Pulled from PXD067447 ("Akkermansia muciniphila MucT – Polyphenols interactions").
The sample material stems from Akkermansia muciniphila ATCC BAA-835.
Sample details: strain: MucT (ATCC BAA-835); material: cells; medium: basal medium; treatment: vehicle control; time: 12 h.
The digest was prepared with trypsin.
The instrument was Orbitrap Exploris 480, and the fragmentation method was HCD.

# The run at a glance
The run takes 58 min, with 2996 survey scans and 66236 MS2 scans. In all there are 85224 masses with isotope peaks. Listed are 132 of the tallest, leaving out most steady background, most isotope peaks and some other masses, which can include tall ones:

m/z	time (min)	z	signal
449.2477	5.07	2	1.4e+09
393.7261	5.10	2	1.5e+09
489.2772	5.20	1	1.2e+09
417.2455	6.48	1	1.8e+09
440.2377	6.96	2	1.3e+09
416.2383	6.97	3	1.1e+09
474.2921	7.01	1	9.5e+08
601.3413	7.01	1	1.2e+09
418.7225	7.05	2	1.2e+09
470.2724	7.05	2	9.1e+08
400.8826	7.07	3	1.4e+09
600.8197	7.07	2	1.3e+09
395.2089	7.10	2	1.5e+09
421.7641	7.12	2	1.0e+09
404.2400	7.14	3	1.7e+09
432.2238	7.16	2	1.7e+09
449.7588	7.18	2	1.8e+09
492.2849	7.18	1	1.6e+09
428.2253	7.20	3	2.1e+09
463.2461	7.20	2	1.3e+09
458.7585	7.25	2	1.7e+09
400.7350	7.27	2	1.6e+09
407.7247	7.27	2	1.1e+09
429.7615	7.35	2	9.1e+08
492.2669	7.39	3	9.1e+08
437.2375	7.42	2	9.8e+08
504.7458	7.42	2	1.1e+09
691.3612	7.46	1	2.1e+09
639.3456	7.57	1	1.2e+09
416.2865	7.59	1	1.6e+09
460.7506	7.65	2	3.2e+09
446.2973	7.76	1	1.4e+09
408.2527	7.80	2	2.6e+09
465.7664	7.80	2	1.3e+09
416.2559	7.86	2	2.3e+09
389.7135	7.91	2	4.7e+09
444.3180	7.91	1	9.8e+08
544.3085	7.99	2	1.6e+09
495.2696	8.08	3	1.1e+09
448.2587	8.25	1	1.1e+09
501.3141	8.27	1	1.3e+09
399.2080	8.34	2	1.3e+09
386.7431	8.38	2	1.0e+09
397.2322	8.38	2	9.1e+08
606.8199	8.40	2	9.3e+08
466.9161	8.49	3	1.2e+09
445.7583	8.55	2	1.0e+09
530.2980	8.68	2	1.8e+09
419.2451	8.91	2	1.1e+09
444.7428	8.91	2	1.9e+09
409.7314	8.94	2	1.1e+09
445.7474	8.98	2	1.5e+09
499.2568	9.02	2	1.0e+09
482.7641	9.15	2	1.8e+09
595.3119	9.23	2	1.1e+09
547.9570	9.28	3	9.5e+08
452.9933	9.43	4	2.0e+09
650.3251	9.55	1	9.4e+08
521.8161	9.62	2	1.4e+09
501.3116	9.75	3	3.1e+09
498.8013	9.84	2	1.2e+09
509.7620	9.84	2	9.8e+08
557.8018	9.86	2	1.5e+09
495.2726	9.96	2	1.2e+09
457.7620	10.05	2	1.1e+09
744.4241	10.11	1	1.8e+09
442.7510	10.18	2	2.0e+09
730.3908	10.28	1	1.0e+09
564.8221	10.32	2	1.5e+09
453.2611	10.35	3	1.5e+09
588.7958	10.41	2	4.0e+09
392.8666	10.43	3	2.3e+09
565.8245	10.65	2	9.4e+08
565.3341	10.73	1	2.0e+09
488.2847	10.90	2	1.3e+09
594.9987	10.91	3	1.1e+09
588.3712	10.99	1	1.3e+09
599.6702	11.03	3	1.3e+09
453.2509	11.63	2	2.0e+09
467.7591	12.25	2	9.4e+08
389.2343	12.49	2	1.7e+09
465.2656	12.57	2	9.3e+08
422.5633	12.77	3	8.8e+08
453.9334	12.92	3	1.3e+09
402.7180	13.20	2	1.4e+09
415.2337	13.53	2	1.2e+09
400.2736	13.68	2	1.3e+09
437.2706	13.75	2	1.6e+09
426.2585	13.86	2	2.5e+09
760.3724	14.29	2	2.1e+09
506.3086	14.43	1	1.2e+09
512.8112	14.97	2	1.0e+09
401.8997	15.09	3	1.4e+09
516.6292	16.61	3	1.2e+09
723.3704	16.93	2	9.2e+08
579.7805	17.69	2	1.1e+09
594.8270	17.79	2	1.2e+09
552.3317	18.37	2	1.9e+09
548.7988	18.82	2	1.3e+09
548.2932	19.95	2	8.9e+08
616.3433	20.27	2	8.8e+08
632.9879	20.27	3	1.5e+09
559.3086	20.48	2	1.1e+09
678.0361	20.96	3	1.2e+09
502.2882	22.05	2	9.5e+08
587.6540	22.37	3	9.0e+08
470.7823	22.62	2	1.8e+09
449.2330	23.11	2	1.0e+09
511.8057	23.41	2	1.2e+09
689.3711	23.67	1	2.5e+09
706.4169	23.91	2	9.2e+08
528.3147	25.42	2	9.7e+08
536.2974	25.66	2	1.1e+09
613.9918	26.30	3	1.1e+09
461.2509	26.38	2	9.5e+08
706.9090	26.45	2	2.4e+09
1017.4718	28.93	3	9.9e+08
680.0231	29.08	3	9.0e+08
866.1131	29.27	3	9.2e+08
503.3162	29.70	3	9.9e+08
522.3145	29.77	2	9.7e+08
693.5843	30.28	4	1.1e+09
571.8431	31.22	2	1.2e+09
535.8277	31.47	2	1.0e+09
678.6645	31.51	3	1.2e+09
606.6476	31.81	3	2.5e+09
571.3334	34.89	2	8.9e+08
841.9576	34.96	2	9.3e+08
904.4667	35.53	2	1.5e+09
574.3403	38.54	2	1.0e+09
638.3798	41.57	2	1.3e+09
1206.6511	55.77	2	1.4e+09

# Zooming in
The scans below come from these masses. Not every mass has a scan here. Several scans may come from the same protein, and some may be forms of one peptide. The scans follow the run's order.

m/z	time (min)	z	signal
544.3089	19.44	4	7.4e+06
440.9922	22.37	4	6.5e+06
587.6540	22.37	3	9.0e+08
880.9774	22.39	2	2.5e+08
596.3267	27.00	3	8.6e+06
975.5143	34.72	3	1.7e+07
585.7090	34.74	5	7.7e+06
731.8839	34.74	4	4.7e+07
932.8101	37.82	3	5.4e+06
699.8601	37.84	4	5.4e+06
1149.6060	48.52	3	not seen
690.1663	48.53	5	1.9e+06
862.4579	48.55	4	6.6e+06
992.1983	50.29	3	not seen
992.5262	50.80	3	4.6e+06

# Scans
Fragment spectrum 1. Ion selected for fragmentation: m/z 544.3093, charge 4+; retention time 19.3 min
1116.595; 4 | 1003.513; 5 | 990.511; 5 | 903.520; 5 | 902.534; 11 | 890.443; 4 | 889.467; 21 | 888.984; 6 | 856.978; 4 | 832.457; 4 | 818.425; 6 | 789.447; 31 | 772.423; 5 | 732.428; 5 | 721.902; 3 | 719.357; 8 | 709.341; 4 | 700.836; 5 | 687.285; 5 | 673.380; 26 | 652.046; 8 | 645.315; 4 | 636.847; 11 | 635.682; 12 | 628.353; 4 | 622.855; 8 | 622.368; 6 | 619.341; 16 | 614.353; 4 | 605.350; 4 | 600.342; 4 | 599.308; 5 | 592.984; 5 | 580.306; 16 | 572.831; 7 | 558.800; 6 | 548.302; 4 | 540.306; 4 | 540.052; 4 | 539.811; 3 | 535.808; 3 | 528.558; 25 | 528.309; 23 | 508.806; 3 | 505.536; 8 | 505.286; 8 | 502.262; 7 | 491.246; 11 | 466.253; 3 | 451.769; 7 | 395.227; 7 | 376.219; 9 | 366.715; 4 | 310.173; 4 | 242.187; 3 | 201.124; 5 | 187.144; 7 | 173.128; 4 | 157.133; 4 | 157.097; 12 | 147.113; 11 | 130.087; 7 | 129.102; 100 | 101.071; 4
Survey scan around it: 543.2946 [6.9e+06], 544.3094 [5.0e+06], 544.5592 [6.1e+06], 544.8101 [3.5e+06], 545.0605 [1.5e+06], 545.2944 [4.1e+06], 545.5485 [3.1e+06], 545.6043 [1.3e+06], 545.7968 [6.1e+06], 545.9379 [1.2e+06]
Match: GVIKKM(ox)EEVEIIGIKDTQK
ID confidence: very high, 99%
Source protein: Elongation factor Tu (tuf, B2UQY9)
Fragment ions: imm Q 101.071, a2 129.102, y1-NH3 130.087, y1 147.113, b2 157.097, a3 242.187, y5++ 310.173, y6++ 366.715, y3 376.219, y7++ 395.227, y8++ 451.769, b8++ 466.253, y4 491.246, y17++++ 505.286, y17++++ isotope 505.536, p-CH4SO++++ 528.309, p-CH4SO++++ isotope 528.558, p-H2O++++ 539.811, p-NH3++++ 540.052, p-NH3++++ isotope 540.306, y10++ 572.831, b10++ 580.306, y15+++ 592.984, b16+++ 600.342, y5 619.341, y11++ 622.368, y16+++ 635.682, b11++ 636.847, y17+++ 673.380, b13++ 721.902, y6 732.428, y7-NH3 772.423, y7 789.447, y15-CH4SO++ 856.978, y15++ 888.984, y8 902.534
Looks chimeric with: VTAVDAALDSK, 2+, precursor 545.29. Ions: b2 201.124, y7 719.357, y8 818.425, y9 889.467, y10 990.511

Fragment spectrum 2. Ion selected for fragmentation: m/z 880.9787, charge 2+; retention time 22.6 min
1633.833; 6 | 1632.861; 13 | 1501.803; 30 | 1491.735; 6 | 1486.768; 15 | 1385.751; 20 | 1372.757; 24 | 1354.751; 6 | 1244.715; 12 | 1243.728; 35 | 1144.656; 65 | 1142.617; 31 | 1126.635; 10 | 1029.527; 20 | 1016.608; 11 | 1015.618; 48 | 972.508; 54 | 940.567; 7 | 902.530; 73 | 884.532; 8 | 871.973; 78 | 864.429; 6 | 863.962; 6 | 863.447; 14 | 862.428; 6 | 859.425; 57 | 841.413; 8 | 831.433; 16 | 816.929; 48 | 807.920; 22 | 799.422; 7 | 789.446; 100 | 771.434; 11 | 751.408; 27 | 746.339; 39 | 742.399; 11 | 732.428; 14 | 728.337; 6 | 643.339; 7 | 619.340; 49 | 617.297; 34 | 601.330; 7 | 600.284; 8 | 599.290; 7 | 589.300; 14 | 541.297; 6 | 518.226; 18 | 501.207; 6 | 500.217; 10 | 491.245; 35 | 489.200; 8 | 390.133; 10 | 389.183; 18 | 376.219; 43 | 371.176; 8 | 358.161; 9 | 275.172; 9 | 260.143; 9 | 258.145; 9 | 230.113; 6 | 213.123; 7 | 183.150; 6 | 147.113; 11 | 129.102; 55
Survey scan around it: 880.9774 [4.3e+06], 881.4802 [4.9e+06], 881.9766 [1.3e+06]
Relative to scan 1, the neutral mass is about 413.27 Da lighter. The peaks in common include that scan's y1, y3, y4, y5, y6, y7 and y8.
Match: KMEEVEIIGIKDTQK
ID confidence: very high, 99%
Source protein: Elongation factor Tu (tuf, B2UQY9)
Fragment ions: y1-H2O 129.102, y1 147.113, internal-TQ 230.113, y2-NH3 258.145, b2 260.143, y2 275.172, internal-EEV 358.161, b3-H2O 371.176, y3 376.219, b3 389.183, internal-MEE 390.133, internal-MEEV 489.200, y4 491.245, b4-H2O 500.217, b4-NH3 501.207, b4 518.226, a5 589.300, b5-H2O 599.290, y5-H2O 601.330, b5 617.297, y5 619.340, b6-H2O 728.337, y6 732.428, y13-H2O++ 742.399, b6 746.339, y13++ 751.408, y7-H2O 771.434, y7 789.446, b14++ 807.920, y14++ 816.929, a7 831.433, b7-H2O 841.413, b7 859.425, p-H2O++ 871.973, y8 902.530, b8 972.508, y9 1015.618, b9 1029.527, y10-H2O 1126.635, b10 1142.617, y10 1144.656, y11 1243.728, y12-H2O 1354.751, y12 1372.757, b12 1385.751, b13 1486.768, y13 1501.803, y14 1632.861

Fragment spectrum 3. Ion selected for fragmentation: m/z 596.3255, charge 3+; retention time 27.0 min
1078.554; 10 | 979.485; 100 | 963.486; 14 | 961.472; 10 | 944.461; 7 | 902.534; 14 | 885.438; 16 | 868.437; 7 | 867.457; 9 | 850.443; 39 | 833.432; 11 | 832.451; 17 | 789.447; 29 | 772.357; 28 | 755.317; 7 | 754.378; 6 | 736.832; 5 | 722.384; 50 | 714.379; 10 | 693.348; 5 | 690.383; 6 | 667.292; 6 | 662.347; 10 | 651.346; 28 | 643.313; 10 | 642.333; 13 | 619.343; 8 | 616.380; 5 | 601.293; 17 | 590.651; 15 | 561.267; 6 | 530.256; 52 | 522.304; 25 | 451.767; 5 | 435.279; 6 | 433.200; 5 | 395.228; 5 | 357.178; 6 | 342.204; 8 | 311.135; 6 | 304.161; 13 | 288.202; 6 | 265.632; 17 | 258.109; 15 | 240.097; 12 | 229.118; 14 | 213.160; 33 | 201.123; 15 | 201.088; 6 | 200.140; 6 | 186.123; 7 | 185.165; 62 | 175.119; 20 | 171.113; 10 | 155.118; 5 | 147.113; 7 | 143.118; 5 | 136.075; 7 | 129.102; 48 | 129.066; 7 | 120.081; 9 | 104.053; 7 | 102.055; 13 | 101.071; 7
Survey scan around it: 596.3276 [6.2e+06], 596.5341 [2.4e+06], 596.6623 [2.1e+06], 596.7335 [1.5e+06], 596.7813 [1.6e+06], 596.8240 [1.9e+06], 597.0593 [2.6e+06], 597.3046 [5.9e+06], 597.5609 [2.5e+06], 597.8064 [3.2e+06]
Match: (+26)-KMEEVEIIGIKDTQK
ID confidence: very low, 30%
Source protein: Elongation factor Tu (tuf, B2UQY9), if the peptide is right
Fragment ions: imm Q 101.071, imm E 102.055, imm M 104.053, y1-H2O 129.102, y1 147.113, b1 155.118, y7++ 395.228, y8++ 451.767, p-NH3+++ 590.651, y5 619.343, b5 643.313, b6 772.357, y7 789.447, b7 885.438, y8 902.534

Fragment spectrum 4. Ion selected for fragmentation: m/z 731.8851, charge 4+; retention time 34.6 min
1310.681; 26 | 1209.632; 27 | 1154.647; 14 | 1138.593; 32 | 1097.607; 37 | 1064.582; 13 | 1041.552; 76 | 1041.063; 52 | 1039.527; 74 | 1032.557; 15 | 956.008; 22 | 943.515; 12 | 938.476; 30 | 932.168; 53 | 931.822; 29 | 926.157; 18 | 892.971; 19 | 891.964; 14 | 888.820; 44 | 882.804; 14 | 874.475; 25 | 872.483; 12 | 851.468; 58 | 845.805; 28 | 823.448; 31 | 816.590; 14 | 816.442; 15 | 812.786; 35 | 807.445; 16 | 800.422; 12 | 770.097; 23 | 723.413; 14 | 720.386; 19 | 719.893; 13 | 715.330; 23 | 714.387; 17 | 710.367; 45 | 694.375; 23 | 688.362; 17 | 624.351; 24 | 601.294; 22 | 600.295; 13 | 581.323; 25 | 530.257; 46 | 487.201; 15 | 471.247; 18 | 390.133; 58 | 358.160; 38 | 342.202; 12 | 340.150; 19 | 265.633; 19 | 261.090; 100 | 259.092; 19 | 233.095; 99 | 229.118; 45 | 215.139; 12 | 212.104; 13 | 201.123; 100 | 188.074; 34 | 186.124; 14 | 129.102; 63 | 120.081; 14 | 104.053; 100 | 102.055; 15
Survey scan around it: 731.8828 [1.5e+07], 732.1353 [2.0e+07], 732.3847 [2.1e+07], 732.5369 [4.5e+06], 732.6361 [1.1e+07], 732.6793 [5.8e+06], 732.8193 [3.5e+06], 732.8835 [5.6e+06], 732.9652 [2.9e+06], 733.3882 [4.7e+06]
Match: MEEVEIIGIKDTQKTAVTDIEMFRK
ID confidence: very high, 99%
Source protein: Elongation factor Tu (tuf, B2UQY9)
Fragment ions: imm E 102.055, imm M 104.053, imm F 120.081, y1-H2O 129.102, internal-VT 201.123, internal-EV 229.118, a2 233.095, internal-EE 259.092, b2 261.090, internal-EEV-H2O 340.150, internal-VEI 342.202, internal-EEV 358.160, b3 390.133, internal-EVEI 471.247, internal-EEVE 487.201, y4 581.323, y18+++ 694.375, y5 710.367, y12++ 719.893, y21+++ 812.786, y6 823.448, y22+++ 845.805, y23+++ 888.820, y15++ 891.964, y24+++ 931.822, y7 938.476, b17++ 943.515, y16++ 956.008, y18-NH3++ 1032.557, y8 1039.527, y18++ 1041.063, y19++ 1097.607, y9 1138.593, y10 1209.632, y11 1310.681

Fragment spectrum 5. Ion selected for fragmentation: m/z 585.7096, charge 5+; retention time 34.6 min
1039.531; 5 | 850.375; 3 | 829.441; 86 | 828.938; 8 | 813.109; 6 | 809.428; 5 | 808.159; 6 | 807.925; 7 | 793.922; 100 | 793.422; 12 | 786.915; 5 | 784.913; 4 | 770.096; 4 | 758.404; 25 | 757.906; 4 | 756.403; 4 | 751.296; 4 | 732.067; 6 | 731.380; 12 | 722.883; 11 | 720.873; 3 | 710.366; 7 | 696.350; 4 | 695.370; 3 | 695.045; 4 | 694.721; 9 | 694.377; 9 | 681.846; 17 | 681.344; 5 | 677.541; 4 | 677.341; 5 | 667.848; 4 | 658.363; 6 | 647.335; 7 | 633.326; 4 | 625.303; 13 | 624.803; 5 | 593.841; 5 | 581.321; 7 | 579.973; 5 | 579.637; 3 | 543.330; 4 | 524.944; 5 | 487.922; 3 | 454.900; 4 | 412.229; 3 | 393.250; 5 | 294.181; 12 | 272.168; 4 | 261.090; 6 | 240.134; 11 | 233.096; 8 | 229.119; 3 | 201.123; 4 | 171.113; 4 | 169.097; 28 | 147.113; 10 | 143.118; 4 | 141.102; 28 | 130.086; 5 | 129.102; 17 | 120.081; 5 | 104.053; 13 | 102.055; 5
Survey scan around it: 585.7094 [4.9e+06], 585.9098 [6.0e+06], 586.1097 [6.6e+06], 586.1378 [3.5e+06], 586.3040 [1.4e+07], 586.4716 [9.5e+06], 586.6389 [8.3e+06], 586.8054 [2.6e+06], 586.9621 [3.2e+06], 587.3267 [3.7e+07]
The same neutral mass as scan 4, in a different charge state and at about the same time. The peaks in common include scan 4's b2, y4, y5, y8 and y18+++.
Match: MEEVEIIGIKDTQKTAVTDIEMFRK
ID confidence: high, 90%
Source protein: Elongation factor Tu (tuf, B2UQY9)
Fragment ions: imm E 102.055, imm M 104.053, imm F 120.081, y1-H2O 129.102, y1-NH3 130.086, y1 147.113, a2 233.096, b2 261.090, y6++ 412.229, y4 581.321, y11-NH3++ 647.335, y18+++ 694.377, y5 710.366, y19+++ 732.067, b14++ 807.925, y8 1039.531

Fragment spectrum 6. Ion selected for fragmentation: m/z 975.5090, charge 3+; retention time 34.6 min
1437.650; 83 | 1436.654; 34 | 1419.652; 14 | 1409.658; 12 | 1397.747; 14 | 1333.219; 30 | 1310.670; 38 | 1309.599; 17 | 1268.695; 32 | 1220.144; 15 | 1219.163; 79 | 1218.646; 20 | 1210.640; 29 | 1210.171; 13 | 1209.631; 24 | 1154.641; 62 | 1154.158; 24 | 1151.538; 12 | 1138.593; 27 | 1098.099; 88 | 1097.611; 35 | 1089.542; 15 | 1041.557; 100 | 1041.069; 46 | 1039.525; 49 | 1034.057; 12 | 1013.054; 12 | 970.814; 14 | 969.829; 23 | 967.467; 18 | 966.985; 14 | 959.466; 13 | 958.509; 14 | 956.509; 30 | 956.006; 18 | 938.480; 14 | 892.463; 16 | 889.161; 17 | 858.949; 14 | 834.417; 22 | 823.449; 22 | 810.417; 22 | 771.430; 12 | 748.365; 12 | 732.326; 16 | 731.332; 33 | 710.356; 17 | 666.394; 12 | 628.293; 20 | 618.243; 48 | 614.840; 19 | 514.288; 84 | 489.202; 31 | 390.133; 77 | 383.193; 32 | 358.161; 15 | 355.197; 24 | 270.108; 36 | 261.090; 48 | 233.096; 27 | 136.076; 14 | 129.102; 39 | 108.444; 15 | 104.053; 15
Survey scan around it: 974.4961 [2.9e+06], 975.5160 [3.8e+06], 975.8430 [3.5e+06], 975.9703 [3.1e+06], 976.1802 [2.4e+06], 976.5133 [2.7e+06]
Same neutral mass as scan 4, in a different charge state and at about the same time. The peaks in common include that scan's y7, y8, y9, y10, y11, y16++, y18++ and y19++.
Match: MEEVEIIGIKDTQKTAVTDIEMFRK
ID confidence: very high, 99%
Source protein: Elongation factor Tu (tuf, B2UQY9)
Fragment ions: imm M 104.053, y1-H2O 129.102, a2 233.096, b2 261.090, internal-EEV 358.161, b3 390.133, b4 489.202, b5 618.243, y5 710.356, b6 731.332, y6 823.449, y7 938.480, y16++ 956.006, y16++ isotope 956.509, p-NH3+++ 969.829, y8 1039.525, y18++ 1041.069, y19++ 1097.611, y9 1138.593, y20++ 1154.158, y10 1209.631, y10 isotope 1210.640, y21++ 1218.646, y11 1310.670

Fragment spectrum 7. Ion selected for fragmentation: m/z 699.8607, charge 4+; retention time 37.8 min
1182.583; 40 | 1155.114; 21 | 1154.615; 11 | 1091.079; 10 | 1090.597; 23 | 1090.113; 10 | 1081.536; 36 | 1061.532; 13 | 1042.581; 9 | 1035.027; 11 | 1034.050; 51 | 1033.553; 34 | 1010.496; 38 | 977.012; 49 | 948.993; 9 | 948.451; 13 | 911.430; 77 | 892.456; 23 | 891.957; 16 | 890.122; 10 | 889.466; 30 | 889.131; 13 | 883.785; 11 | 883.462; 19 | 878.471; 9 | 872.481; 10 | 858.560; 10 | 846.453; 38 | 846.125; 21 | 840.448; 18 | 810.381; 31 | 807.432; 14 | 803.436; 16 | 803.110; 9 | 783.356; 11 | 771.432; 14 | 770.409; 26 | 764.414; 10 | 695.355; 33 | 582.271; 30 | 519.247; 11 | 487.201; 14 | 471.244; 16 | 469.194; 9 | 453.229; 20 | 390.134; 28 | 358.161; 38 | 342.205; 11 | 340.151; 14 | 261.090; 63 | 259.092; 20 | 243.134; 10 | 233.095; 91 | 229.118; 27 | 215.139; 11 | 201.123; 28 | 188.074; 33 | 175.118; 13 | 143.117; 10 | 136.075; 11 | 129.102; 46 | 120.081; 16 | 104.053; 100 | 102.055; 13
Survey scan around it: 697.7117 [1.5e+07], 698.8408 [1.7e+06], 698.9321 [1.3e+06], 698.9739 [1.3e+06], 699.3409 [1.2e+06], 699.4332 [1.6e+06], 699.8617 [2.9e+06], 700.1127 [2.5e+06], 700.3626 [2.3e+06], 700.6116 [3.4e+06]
Against scan 6, this peptide measures about 128.09 Da lighter. The peaks in common include that scan's b2 and b3. Shifted by that mass: that scan's y5 to 582.271 (y4 here), y6 to 695.355 (y5 here), y7 to 810.381 (y6 here), y8 to 911.430 (y7 here), y9 to 1010.496 (y8 here).
Match: MEEVEIIGIKDTQKTAVTDIEMFR
ID confidence: very high, 99%
Source protein: Elongation factor Tu (tuf, B2UQY9)
Fragment ions: imm E 102.055, imm M 104.053, imm F 120.081, y1 175.118, internal-VT 201.123, internal-EI-CO 215.139, internal-EV 229.118, a2 233.095, internal-EI 243.134, internal-EE 259.092, b2 261.090, internal-EEV-H2O 340.151, internal-VEI 342.205, internal-EEV 358.161, b3 390.134, y3 453.229, internal-EVEI 471.244, internal-EEVE 487.201, y4 582.271, y5 695.355, y21+++ 803.110, y6 810.381, y22+++ 846.125, y22+++ isotope 846.453, y23+++ 889.131, y23+++ isotope 889.466, y15++ 891.957, y15++ isotope 892.456, y7 911.430, y17++ 977.012, y8 1010.496, y18++ 1033.553, y18++ isotope 1034.050, y9 1081.536, y20++ 1154.615, y20++ isotope 1155.114, y10 1182.583

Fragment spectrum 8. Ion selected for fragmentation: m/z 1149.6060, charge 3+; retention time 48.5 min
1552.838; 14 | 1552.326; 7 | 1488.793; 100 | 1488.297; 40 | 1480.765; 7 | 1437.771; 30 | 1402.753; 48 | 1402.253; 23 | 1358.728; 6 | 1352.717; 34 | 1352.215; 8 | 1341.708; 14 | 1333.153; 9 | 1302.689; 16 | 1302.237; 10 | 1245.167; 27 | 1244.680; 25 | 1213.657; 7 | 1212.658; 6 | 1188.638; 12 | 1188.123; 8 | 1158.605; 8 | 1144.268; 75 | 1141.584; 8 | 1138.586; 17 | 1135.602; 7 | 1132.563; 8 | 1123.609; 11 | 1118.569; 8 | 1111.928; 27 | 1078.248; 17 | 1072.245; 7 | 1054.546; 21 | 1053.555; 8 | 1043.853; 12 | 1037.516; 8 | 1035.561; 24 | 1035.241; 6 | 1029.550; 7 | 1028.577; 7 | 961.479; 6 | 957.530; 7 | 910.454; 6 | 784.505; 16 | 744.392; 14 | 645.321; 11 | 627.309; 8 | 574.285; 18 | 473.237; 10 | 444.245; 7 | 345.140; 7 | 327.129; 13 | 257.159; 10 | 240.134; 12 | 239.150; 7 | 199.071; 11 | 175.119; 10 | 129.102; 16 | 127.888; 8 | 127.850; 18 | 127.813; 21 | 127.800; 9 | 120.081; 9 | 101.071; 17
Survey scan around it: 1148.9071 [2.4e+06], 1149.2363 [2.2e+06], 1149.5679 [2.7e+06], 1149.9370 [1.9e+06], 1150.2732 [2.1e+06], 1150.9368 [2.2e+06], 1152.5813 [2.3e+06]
Match: DTQKTAVTDIEMFRKLLDEGQAGDNVGLLLR
ID confidence: high, 90%
Source protein: Elongation factor Tu (tuf, B2UQY9)
Fragment ions: imm Q 101.071, imm F 120.081, y1 175.119, b2-H2O 199.071, b3-H2O 327.129, b3 345.140, b4 473.237, b5 574.285, b6-H2O 627.309, b6 645.321, b7 744.392, y7 784.505, b18++ 1053.555, y13 1341.708, y24++ 1352.215

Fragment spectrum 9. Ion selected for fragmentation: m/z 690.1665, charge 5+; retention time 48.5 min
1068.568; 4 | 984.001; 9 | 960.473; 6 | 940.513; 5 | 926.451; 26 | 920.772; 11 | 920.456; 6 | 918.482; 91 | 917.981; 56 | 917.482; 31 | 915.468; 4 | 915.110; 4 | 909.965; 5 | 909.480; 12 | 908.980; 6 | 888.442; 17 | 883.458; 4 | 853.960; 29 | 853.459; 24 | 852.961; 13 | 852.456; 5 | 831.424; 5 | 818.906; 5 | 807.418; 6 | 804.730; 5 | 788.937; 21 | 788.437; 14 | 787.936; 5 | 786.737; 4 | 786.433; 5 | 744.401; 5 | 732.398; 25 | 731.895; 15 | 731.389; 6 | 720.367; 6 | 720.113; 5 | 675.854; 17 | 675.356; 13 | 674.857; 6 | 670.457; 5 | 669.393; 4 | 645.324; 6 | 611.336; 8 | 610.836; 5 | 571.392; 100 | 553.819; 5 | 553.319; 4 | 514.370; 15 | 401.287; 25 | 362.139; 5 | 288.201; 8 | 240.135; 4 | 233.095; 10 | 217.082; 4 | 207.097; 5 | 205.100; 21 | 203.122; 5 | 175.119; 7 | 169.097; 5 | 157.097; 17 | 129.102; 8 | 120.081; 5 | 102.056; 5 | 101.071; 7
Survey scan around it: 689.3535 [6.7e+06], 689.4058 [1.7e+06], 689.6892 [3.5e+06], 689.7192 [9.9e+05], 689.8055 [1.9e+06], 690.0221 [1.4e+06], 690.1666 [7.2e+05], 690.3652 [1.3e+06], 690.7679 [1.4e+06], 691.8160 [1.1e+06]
The same neutral mass as scan 8, at another charge and at about the same time. Shared peaks include that scan's b6, b7 and y1.
Match: DTQKTAVTDIEMFRKLLDEGQAGDNVGLLLR
ID confidence: high, 90%
Source protein: Elongation factor Tu (tuf, B2UQY9)
Fragment ions: imm Q 101.071, imm E 102.056, imm F 120.081, y1 175.119, b2 217.082, y2 288.201, y3 401.287, y4 514.370, y5 571.392, b6 645.324, y6 670.457, y14-NH3++ 720.367, b7 744.401, b21+++ 807.418, b14++ 818.906, b24+++ 888.442, b25+++ 926.451, b9 960.473

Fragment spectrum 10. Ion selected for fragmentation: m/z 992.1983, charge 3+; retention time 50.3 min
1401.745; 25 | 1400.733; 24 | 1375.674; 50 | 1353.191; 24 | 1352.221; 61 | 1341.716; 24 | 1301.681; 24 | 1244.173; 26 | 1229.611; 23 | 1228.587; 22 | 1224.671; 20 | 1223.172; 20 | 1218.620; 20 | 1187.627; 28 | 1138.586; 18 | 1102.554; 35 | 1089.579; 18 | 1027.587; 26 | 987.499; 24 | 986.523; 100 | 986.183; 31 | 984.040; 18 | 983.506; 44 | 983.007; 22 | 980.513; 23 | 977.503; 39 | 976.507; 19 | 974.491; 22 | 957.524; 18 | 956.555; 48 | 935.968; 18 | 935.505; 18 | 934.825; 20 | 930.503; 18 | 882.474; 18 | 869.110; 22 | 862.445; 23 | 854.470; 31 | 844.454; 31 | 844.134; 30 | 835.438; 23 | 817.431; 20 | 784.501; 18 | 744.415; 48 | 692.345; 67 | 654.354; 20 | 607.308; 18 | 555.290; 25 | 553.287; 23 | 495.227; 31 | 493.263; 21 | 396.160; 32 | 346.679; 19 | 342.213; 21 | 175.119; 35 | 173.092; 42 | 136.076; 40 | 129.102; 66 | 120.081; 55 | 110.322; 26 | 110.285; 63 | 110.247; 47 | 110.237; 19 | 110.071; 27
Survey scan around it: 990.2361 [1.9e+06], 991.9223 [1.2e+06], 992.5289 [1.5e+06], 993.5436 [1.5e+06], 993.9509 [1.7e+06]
Relative to scan 8, the neutral mass is about 472.22 Da lighter. The peaks in common include that scan's y1, y7, y13 and y24++. Shifted by that mass, divided by the ion's charge: scan 8's b6 to 173.092 (b2 here), b18++ to 817.431 (b14++ here).
Match: TAVTDIEMFRKLLDEGQAGDNVGLLLR
ID confidence: high, 90%
Source protein: Elongation factor Tu (tuf, B2UQY9)
Fragment ions: imm F 120.081, b2 173.092, y1 175.119, y7 784.501, b14++ 817.431, y25+++ 934.825, y9 956.555, b17++ 974.491, y18++ 984.040, p-H2O+++ 986.183, p-NH3+++ 986.523, y10 1027.587, y21++ 1187.627, y22++ 1244.173, y23++ 1301.681, y13 1341.716, y24++ 1352.221, b26++ 1400.733, y25++ 1401.745

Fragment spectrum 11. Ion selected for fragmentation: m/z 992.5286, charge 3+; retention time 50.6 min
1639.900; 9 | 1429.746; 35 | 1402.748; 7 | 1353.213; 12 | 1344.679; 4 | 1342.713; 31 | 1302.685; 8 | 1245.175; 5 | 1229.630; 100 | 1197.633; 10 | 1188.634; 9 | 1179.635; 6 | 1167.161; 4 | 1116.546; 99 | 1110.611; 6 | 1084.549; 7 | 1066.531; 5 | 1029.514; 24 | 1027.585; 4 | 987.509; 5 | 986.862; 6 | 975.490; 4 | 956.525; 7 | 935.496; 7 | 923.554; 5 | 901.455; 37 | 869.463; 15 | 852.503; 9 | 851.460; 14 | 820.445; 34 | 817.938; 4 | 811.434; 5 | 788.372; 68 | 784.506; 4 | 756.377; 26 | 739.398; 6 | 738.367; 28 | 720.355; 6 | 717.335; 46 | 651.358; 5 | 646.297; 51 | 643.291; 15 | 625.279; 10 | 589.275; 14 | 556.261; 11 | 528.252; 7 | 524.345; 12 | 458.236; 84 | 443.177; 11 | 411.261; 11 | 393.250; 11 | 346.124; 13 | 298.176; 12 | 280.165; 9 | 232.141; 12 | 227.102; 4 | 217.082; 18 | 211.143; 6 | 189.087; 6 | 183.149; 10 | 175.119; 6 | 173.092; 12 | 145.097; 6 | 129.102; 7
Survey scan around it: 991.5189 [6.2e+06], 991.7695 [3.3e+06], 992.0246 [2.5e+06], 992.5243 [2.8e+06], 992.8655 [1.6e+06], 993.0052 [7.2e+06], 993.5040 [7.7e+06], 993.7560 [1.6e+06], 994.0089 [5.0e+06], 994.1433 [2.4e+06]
Match: TAVTDIEMFRKLLDEGQAGDNVGLLLR at M+1
ID confidence: very low, 30%
Source protein: Elongation factor Tu (tuf, B2UQY9), if the peptide is right
Fragment ions: a2 145.097, b2 173.092, y1 175.119, y14-NH3++ 720.355, y7 784.506, b16-H2O++ 901.455, y10 1027.585, b19-H2O++ 1029.514

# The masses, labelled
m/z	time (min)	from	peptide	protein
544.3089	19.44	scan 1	GVIKKM(ox)EEVEIIGIKDTQK	tuf
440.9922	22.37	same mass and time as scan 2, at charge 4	KMEEVEIIGIKDTQK	tuf
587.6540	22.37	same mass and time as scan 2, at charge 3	KMEEVEIIGIKDTQK	tuf
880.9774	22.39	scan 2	KMEEVEIIGIKDTQK	tuf
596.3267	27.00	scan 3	(+26)-KMEEVEIIGIKDTQK (only a guess)	tuf, if the peptide is right
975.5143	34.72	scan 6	MEEVEIIGIKDTQKTAVTDIEMFRK	tuf
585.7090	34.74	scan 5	MEEVEIIGIKDTQKTAVTDIEMFRK	tuf
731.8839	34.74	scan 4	MEEVEIIGIKDTQKTAVTDIEMFRK	tuf
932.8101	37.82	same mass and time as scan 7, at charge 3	MEEVEIIGIKDTQKTAVTDIEMFR	tuf
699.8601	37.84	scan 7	MEEVEIIGIKDTQKTAVTDIEMFR	tuf
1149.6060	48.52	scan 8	DTQKTAVTDIEMFRKLLDEGQAGDNVGLLLR	tuf
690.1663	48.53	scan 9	DTQKTAVTDIEMFRKLLDEGQAGDNVGLLLR	tuf
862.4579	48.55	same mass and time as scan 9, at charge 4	DTQKTAVTDIEMFRKLLDEGQAGDNVGLLLR	tuf
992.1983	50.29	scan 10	TAVTDIEMFRKLLDEGQAGDNVGLLLR	tuf
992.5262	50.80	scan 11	TAVTDIEMFRKLLDEGQAGDNVGLLLR at M+1 (only a guess)	tuf, if the peptide is right

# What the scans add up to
- Scans 1, 2, 4, 5, 6, 7, 8, 9 and 10: 6 peptides of Elongation factor Tu (tuf, B2UQY9). These scans cover residues 235-280 of its 394 residues. Scans 3 and 11 may belong here too.